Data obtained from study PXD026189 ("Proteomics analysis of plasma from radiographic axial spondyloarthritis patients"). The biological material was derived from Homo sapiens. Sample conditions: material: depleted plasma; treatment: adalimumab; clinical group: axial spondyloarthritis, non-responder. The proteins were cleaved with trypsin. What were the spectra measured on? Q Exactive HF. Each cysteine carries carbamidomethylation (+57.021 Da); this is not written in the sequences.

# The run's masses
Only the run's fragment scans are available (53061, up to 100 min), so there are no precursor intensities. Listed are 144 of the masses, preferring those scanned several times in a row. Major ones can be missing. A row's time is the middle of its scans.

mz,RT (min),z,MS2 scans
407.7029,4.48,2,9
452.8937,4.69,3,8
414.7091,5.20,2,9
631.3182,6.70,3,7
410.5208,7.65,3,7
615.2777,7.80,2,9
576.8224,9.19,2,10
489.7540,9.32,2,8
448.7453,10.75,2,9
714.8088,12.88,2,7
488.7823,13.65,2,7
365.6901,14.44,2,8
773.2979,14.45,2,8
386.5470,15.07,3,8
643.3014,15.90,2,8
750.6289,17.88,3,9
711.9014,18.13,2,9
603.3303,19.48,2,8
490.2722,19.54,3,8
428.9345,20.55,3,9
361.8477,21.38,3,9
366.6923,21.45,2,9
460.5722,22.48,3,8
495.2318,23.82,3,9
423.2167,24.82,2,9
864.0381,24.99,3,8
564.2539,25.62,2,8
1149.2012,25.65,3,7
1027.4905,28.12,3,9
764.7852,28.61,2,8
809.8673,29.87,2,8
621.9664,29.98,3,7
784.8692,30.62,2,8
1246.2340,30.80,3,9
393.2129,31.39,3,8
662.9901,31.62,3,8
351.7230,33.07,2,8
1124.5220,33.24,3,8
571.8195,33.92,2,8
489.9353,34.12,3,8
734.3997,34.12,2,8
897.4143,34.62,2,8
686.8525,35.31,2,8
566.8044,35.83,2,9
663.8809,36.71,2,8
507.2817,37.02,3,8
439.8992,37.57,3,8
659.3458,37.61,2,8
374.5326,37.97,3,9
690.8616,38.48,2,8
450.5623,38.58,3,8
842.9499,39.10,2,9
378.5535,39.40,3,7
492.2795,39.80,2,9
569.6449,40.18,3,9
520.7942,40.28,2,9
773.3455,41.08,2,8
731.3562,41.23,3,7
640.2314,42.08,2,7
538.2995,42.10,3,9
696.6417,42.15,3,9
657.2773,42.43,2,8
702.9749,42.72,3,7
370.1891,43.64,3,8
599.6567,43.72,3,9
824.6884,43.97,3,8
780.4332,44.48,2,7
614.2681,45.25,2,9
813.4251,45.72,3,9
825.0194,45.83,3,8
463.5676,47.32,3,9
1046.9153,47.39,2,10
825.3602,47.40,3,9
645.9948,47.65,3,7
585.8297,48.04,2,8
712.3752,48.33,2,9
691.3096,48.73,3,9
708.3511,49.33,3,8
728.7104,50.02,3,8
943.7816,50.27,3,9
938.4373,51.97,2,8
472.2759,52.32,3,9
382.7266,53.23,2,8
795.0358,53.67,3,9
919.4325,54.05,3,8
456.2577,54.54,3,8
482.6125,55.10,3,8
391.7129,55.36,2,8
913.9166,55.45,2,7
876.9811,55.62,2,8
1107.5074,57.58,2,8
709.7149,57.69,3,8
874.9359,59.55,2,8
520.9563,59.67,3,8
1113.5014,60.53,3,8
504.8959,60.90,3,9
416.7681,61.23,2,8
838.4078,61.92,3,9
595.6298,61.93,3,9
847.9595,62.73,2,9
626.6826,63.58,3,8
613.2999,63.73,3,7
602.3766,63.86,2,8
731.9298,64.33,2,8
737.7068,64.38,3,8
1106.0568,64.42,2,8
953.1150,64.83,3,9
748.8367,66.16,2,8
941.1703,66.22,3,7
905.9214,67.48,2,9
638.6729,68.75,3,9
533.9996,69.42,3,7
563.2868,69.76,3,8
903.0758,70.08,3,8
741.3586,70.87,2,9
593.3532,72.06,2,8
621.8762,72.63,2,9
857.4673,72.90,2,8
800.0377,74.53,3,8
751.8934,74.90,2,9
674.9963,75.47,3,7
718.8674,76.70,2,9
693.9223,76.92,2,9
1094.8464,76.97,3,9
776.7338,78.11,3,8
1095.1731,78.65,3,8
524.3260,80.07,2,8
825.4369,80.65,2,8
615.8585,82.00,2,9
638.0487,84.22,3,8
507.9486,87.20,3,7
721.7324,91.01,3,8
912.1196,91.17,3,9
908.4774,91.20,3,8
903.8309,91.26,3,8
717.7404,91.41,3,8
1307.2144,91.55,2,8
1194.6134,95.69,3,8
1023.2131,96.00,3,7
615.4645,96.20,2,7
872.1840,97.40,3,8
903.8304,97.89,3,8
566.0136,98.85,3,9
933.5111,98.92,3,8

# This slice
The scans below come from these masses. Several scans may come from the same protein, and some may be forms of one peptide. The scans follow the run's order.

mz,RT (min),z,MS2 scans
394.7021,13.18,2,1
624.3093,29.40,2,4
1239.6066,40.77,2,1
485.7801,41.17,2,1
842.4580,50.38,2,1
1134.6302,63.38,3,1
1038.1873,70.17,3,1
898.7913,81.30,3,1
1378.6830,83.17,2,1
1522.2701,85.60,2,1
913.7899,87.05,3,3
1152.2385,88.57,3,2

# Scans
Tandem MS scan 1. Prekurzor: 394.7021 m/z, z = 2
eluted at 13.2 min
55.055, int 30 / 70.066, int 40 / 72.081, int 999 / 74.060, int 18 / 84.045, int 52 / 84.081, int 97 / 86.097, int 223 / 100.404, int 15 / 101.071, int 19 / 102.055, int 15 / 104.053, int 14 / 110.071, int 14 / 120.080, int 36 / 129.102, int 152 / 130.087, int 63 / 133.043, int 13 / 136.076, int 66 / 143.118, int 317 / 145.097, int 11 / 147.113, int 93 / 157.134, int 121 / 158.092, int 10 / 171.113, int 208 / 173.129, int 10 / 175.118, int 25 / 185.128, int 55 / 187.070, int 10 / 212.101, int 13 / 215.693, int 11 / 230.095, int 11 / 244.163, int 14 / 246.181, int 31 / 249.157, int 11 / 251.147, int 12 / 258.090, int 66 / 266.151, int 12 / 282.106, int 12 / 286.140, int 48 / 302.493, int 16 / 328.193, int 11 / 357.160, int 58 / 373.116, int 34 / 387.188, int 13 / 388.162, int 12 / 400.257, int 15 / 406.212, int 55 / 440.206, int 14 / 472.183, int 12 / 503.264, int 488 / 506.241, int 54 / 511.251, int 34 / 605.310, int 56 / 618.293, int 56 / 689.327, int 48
Matches:
1) VAN[+0.9840]PCVK 99%
Peak assignments:
P immonium 70.066
V immonium 72.081
K-NH3 immonium 84.081
y1-H2O+ 129.102
y1-NH3+ 130.087
C(cam) immonium 133.043
a2+ 143.118
y1+ 147.113
b2+ 171.113
internal AN[+0.9840] 187.070
internal PC-CO 230.095
y2+ 246.181
internal PC 258.090
b3+ 286.140
internal PCV 357.160
internal N[+0.9840]PC 373.116
y3+ 406.212
internal N[+0.9840]PCV 472.183
y4+ 503.264
y5+ 618.293
y6+ 689.327

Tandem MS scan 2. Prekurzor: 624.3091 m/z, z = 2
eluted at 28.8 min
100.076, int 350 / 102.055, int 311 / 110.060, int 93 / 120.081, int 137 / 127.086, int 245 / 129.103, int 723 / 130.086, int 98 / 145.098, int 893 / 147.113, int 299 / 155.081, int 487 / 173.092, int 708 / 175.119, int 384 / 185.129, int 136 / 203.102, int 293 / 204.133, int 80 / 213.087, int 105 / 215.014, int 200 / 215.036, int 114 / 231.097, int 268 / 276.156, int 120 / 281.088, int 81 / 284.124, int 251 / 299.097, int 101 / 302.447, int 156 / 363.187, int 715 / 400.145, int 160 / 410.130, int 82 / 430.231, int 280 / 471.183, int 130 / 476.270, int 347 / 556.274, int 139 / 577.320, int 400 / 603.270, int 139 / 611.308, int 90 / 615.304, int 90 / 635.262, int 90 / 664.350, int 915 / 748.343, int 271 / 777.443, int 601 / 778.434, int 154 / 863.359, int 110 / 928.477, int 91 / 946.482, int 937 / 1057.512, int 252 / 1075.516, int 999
Matches:
1) KKQDLDDEEK 85%
Peak assignments:
E immonium 102.055
y1-H2O+ 129.103
y1-NH3+ 130.086
y1+ 147.113
y2+ 276.156
parent-H2O++ 615.304
y5+ 635.262
y6+ 748.343
y7+ 863.359

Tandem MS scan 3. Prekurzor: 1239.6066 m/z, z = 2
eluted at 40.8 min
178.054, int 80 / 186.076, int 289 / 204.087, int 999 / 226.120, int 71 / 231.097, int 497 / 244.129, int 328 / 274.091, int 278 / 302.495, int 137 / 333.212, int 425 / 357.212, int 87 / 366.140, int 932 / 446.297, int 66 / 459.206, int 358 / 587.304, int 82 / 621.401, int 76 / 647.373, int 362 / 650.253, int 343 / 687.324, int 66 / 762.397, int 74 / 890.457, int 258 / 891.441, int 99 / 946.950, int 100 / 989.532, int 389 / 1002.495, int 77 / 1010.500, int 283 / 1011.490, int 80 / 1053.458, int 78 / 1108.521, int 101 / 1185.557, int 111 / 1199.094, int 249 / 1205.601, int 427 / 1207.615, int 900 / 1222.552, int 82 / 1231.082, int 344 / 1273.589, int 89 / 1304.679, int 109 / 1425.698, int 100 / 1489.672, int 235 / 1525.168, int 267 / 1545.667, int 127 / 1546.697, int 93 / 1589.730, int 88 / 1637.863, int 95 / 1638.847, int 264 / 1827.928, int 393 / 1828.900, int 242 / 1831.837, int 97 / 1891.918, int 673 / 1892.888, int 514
Matches:
1) TEIDKPSQM[+15.9949]QVTDVQDNSISVK 99%
Peak assignments:
b2+ 231.097
y3+ 333.212
internal IDK 357.212
y4+ 446.297
b4+ 459.206
b5+ 587.304
y6+ 647.373
y7+ 762.397
y8+ 890.457
y9+ 989.532
y18++ 1010.500
y11+ 1205.601
parent-NH3++ 1231.082
b11+ 1273.589
y12+ 1304.679
b13+ 1489.672
b16+ 1831.837
y17+ 1891.918

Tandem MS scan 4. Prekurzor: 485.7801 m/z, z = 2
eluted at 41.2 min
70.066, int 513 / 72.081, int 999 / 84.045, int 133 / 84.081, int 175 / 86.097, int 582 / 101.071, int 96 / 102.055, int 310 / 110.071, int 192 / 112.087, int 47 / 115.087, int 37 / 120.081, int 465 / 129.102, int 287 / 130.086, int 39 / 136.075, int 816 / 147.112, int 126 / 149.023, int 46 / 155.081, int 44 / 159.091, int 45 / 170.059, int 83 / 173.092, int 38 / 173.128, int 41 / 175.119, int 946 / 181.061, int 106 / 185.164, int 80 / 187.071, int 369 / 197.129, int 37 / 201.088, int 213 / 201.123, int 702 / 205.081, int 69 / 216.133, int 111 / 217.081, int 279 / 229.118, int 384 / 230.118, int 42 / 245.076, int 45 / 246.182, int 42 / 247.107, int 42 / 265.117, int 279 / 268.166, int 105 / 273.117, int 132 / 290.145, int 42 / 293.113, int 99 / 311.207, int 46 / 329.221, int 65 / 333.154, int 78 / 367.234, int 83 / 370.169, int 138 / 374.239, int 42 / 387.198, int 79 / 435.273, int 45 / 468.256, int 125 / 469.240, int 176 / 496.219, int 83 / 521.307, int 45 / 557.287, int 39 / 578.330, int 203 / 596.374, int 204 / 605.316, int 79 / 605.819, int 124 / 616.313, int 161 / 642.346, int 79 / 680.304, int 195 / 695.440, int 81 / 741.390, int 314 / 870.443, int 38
Matches:
1) SKLPGIVAEG 55%
Peak assignments:
P immonium 70.066
V immonium 72.081
E-H2O immonium 84.045
K-NH3 immonium 84.081
L/I immonium 86.097
E immonium 102.055
y2-H2O+ 187.071
y2+ 205.081
b2+ 216.133
internal LPG 268.166
b3-H2O+ 311.207
b3+ 329.221
internal PGIV 367.234
b6+ 596.374
y7+ 642.346
b7+ 695.440

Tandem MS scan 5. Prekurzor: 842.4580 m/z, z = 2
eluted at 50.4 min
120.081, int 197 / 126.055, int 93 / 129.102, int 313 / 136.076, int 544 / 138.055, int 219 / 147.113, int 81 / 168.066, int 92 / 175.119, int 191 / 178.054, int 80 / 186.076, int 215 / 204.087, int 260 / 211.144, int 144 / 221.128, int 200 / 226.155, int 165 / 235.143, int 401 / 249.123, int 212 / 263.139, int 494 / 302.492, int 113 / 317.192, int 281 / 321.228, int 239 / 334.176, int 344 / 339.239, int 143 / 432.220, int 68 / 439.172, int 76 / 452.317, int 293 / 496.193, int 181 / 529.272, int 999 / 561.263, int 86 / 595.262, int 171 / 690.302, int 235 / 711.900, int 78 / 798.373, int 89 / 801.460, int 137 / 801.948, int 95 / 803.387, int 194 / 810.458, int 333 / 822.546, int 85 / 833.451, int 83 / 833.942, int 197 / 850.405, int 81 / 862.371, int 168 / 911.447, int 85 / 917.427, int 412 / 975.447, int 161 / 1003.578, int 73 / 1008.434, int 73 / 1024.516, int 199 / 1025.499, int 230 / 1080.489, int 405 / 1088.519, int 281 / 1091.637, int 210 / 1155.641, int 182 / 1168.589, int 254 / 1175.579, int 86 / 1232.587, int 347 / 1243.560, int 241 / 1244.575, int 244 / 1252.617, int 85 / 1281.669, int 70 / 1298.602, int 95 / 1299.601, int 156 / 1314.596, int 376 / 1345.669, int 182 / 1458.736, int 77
Matches:
1) KPLIGTVLAM[+15.9949]DPDAAR 99%
Peak assignments:
y1+ 175.119
b2+ 226.155
y3+ 317.192
b3-H2O+ 321.228
b3+ 339.239
y4+ 432.220
b4+ 452.317
y5+ 529.272
y8-CH4SO+ 798.373
parent-CH4SO++ 810.458
b8+ 822.546
parent-H2O++ 833.451
parent-NH3++ 833.942
y8+ 862.371
y9+ 975.447
b11-CH4SO+ 1091.637
b11+ 1155.641
y12-CH4SO+ 1168.589
y11+ 1175.579
y12+ 1232.587
y13+ 1345.669
y14+ 1458.736

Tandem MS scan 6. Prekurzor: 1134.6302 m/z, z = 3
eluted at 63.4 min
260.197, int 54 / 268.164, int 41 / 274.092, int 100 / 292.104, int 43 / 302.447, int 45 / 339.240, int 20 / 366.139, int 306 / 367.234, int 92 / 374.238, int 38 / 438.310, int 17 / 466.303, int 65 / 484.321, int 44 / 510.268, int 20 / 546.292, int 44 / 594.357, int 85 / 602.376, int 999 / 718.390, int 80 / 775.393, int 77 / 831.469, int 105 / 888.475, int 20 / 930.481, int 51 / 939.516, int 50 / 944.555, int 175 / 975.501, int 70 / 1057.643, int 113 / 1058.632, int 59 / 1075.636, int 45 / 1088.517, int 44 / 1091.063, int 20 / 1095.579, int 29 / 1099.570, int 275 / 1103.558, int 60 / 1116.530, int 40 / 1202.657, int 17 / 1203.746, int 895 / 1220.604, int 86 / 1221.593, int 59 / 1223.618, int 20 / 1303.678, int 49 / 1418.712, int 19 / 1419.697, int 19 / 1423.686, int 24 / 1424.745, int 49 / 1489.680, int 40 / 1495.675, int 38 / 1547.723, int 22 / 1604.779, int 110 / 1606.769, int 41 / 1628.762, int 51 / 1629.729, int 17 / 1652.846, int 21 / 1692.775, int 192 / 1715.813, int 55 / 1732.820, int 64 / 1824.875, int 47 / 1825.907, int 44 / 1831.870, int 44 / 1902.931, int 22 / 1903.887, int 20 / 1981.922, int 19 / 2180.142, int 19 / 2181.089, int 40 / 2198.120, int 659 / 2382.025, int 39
Matches: unknown

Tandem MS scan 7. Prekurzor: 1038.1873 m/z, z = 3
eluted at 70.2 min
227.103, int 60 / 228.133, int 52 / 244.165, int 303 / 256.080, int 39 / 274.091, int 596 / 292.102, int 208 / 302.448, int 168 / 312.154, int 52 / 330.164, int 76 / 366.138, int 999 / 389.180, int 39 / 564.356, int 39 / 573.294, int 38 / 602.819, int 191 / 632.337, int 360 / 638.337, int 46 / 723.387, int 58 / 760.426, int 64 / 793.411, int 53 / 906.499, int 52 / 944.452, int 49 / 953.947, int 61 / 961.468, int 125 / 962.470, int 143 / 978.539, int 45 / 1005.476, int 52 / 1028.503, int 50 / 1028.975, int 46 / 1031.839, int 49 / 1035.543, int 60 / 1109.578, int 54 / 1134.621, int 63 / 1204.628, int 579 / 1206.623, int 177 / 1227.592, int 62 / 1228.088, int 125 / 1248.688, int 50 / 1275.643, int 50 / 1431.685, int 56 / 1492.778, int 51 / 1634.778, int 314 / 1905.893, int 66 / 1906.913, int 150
Matches:
1) ESIVQVHIEVLDEN[+0.9840]DNAPEFAKPYQPK isolated at M+2 40%
2) ESIVQVHIEVLDENDN[+0.9840]APEFAKPYQPK isolated at M+2 40%
3) ESIVQVHIEVLDENDNAPEFAKPYQPK isolated at M+3 10%
Peak assignments for the leading candidate:
y2+ 244.165
b3-H2O+ 312.154
b3+ 330.164
internal PYQ 389.180
y10++ 602.819
y5+ 632.337
y11++ 638.337
y6+ 760.426
b7+ 793.411
b8+ 906.499
b17++ 953.947
y8+ 978.539
parent-NH3+++ 1031.839
b9+ 1035.543
b10+ 1134.621
y10+ 1204.628
y21++ 1228.088

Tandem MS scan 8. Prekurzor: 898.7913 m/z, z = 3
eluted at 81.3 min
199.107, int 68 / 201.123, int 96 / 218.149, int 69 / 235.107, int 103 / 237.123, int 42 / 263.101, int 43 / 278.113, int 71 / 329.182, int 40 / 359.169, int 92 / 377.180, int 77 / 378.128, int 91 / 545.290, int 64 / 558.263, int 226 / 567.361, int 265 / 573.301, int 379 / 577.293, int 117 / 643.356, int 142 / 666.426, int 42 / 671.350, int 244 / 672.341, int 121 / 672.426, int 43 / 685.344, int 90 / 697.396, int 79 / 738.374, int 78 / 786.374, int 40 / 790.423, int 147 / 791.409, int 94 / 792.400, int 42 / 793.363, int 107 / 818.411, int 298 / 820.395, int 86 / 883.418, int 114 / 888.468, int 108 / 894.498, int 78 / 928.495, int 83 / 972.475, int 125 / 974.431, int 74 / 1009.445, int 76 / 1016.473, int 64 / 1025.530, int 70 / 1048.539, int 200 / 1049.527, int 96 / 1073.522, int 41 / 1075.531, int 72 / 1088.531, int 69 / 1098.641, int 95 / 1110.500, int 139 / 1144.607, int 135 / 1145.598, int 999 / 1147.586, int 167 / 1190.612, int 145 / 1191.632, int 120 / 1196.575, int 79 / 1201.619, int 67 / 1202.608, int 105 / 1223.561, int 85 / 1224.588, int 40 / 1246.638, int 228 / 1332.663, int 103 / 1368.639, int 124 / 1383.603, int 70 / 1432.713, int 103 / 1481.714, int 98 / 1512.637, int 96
Matches:
1) FTQVTPTSLSAQWTPPNVQ[+0.9840]LTGYR isolated at M+1 90%
Peak assignments:
internal TQV 329.182
b3-H2O+ 359.169
b3+ 377.180
y10++ 573.301
b5+ 577.293
y6+ 738.374
y9+ 1048.539
y10+ 1145.598
y11+ 1246.638
y12+ 1432.713

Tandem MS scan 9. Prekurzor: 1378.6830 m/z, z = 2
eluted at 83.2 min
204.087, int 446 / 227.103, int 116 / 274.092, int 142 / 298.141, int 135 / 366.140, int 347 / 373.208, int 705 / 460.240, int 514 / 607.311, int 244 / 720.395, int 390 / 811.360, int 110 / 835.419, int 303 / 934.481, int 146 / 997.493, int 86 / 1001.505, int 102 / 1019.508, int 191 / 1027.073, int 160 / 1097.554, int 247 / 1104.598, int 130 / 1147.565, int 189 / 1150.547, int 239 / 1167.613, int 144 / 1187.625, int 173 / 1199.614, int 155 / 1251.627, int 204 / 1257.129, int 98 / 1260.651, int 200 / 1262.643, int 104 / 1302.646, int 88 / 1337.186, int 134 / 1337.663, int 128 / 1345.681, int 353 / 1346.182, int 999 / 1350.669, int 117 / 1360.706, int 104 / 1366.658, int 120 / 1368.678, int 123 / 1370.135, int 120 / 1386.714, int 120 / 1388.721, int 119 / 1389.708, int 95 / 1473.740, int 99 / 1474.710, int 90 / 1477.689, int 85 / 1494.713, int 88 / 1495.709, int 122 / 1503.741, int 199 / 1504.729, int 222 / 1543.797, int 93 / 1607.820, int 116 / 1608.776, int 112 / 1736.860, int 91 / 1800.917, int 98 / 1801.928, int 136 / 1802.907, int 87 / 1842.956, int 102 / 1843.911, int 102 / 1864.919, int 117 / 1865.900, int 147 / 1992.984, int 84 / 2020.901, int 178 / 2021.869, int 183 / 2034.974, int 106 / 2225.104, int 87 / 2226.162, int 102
Matches:
1) IEDGFSLKEQLQDM[+15.9949]GLVDLFSPEK isolated at M+2 60%
2) IEDGFSLKEQLQ[+0.9840]DM[+15.9949]GLVDLFSPEK isolated at M+1 40%
Peak assignments for the leading candidate:
y3+ 373.208
y4+ 460.240
y5+ 607.311
y6+ 720.395
y7+ 835.419
y8+ 934.481
b9-H2O+ 1001.505
b9+ 1019.508
y10+ 1104.598
b10+ 1147.565
y11+ 1251.627
b11+ 1260.651
parent-CH4SO++ 1345.681
parent-CH4SO++ isotope 1346.182
a12+ 1360.706
y12+ 1366.658
parent-H2O++ 1368.678
b12+ 1388.721
y13-NH3+ 1477.689
y13+ 1494.713
y13+ isotope 1495.709
b13+ 1503.741
y14-CH4SO+ 1543.797
y14+ 1607.820
y16-CH4SO+ 1800.917
y16-CH4SO+ isotope 1801.928
y16+ 1864.919
y17+ 1992.984
b18+ 2034.974

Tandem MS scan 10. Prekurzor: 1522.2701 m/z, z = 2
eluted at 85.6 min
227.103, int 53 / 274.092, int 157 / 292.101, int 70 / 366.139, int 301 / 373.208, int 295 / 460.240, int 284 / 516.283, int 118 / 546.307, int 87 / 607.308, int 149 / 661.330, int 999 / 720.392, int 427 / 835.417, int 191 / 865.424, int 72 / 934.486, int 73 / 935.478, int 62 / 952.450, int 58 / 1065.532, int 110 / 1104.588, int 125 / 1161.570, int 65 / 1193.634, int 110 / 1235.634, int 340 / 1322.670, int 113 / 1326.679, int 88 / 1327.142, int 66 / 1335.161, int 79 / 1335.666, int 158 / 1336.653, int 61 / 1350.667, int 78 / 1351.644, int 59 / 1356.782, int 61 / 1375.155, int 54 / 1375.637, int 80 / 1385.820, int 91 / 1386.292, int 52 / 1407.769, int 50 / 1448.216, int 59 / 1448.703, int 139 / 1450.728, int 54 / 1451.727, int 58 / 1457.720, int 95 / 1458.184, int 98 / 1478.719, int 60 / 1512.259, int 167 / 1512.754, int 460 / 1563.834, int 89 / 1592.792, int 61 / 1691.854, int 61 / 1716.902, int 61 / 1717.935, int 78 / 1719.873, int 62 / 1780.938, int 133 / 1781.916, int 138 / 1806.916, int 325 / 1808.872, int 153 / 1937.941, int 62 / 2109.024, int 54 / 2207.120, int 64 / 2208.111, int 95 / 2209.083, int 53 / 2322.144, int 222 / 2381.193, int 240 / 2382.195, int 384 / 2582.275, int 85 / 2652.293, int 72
Matches:
1) FRIEDGFSLKEQLQDMGLVDLFSPEK isolated at M+2 99%
Peak assignments:
internal PE 227.103
y3+ 373.208
y4+ 460.240
b4+ 546.307
y5+ 607.308
b5+ 661.330
y6+ 720.392
y7+ 835.417
b7+ 865.424
y8+ 934.486
b8+ 952.450
b9+ 1065.532
y10+ 1104.588
b20++ 1161.570
b10+ 1193.634
y11+ 1235.634
b11+ 1322.670
b23++ 1335.161
b23++ isotope 1335.666
y12+ 1350.667
b25++ 1448.216
b12+ 1450.728
b12+ isotope 1451.727
y13+ 1478.719
parent-H2O++ 1512.259
parent-NH3++ 1512.754
b13+ 1563.834
b14+ 1691.854
y15+ 1719.873
b15+ 1806.916
b16+ 1937.941
b19+ 2207.120
b19+ isotope 2208.111
b20+ 2322.144
y21+ 2381.193
y21+ isotope 2382.195
b22+ 2582.275
b23-NH3+ 2652.293

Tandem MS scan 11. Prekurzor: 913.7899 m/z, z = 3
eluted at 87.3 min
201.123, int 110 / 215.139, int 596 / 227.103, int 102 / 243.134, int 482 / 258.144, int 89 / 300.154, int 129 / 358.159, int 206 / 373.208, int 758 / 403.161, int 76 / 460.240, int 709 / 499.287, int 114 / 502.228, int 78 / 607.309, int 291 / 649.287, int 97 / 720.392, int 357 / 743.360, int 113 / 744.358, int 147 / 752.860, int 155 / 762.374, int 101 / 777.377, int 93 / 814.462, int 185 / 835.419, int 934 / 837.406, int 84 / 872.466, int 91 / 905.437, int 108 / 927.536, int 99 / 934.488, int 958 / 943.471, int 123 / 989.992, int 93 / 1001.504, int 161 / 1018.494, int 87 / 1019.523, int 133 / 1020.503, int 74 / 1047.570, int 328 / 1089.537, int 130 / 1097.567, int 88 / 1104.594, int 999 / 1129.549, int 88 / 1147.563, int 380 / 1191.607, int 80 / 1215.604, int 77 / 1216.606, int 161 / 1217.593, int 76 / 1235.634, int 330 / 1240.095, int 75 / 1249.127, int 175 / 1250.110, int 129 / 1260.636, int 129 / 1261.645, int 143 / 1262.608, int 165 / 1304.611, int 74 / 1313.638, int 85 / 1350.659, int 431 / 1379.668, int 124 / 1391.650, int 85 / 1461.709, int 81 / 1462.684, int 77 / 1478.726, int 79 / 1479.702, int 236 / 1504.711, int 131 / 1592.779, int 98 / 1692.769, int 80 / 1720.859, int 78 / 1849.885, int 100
Matches:
1) IEDGFSLKEQLQ[+0.9840]DMGLVDLFSPEK 99%
Peak assignments:
internal SL 201.123
a2+ 215.139
internal PE 227.103
b2+ 243.134
y2-H2O+ 258.144
b3+ 358.159
y3+ 373.208
y4+ 460.240
internal LKEQ 499.287
y5+ 607.309
b6+ 649.287
y6+ 720.392
b7-H2O+ 744.358
b13++ 752.860
b7+ 762.374
y7+ 835.419
y8+ 934.488
b9-H2O+ 1001.504
y9+ 1047.570
y10+ 1104.594
b10-H2O+ 1129.549
b10+ 1147.563
y21++ 1191.607
y11+ 1235.634
y22-H2O++ 1240.095
y22++ 1249.127
b11+ 1260.636
b11+ isotope 1261.645
y23-H2O++ 1304.611
y23++ 1313.638
y12+ 1350.659
y13-H2O+ 1461.709
y13-NH3+ 1462.684
y13+ 1479.702
b13+ 1504.711
y14+ 1592.779
b15+ 1692.769
y15+ 1720.859
y16+ 1849.885

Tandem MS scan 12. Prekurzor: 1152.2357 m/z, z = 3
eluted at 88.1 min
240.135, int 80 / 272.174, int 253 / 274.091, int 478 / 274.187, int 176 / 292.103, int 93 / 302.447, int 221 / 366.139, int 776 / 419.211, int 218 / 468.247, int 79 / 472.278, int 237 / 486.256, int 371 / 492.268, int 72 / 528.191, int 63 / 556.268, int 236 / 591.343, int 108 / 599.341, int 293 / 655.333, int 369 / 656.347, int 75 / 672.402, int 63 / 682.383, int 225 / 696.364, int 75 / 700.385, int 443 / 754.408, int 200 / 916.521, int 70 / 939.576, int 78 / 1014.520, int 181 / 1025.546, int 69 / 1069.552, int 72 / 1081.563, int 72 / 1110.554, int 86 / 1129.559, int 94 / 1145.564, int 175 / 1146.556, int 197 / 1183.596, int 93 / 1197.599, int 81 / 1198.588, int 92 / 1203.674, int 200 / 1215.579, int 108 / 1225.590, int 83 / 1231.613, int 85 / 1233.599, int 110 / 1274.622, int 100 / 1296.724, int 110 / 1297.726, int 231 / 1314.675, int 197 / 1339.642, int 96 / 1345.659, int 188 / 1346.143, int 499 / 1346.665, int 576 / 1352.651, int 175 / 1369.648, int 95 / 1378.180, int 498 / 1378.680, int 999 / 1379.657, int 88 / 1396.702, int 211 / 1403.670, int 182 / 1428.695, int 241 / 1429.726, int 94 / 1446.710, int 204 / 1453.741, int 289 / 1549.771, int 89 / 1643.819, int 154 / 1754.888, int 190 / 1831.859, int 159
Matches:
1) VEKELTPEVLQEWLDELEEMM[+15.9949]LVVHM[+15.9949]PR 90%
2) VEKELTPEVLQEWLDELEEM[+15.9949]MLVVHM[+15.9949]PR 5%
Peak assignments for the leading candidate:
y2+ 272.174
y3+ 419.211
b4-H2O+ 468.247
internal KELT 472.278
b4+ 486.256
y4-CH4SO+ 492.268
y4+ 556.268
b5+ 599.341
y5+ 655.333
b6-H2O+ 682.383
b6+ 700.385
y6+ 754.408
y8+ 1014.520
b9+ 1025.546
y9-CH4SO+ 1081.563
y9+ 1145.564
parent-NH3+++ 1146.556
y19++ 1215.579
y10+ 1274.622
y22-NH3++ 1369.648
y22++ 1378.180
y22++ isotope 1378.680
y11+ 1403.670
y23++ 1428.695
y25++ 1549.771

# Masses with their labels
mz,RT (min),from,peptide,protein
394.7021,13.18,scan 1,VAN[+0.9840]PCVK,SERPINC1
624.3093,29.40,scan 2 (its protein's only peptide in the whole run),KKQDLDDEEK,KIN (rests on one peptide)
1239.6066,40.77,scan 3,TEIDKPSQM[+15.9949]QVTDVQDNSISVK,FN1
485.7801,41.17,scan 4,SKLPGIVAEG (uncertain),"SERPINC1, if the peptide is right"
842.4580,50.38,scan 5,KPLIGTVLAM[+15.9949]DPDAAR,CDH5
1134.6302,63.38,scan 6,unassigned,-
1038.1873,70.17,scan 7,ESIVQVHIEVLDEN[+0.9840]DNAPEFAKPYQPK isolated at M+2 (uncertain),CDH5
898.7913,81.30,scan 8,FTQVTPTSLSAQWTPPNVQ[+0.9840]LTGYR isolated at M+1,FN1
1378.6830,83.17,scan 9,IEDGFSLKEQLQDM[+15.9949]GLVDLFSPEK isolated at M+2 (uncertain),SERPINC1
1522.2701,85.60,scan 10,FRIEDGFSLKEQLQDMGLVDLFSPEK isolated at M+2,SERPINC1
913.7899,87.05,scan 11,IEDGFSLKEQLQ[+0.9840]DMGLVDLFSPEK,SERPINC1
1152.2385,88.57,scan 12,VEKELTPEVLQEWLDELEEMM[+15.9949]LVVHM[+15.9949]PR (site uncertain),SERPINC1

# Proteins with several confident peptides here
- Scans 1, 9, 10, 11 and 12: 4 peptides of Antithrombin-III (SERPINC1, P01008). These scans cover residues 327-380 and 458-464 of its 464 residues. Scan 4 may belong here too.
- Scans 3 and 8: 2 peptides of Fibronectin (FN1, P02751). These scans cover residues 1631-1652 and 1821-1844 of its 2477 residues.
- Scans 5 and 7: 2 peptides of Cadherin-5 (CDH5, P33151). These scans cover residues 387-402 and 460-486 of its 784 residues.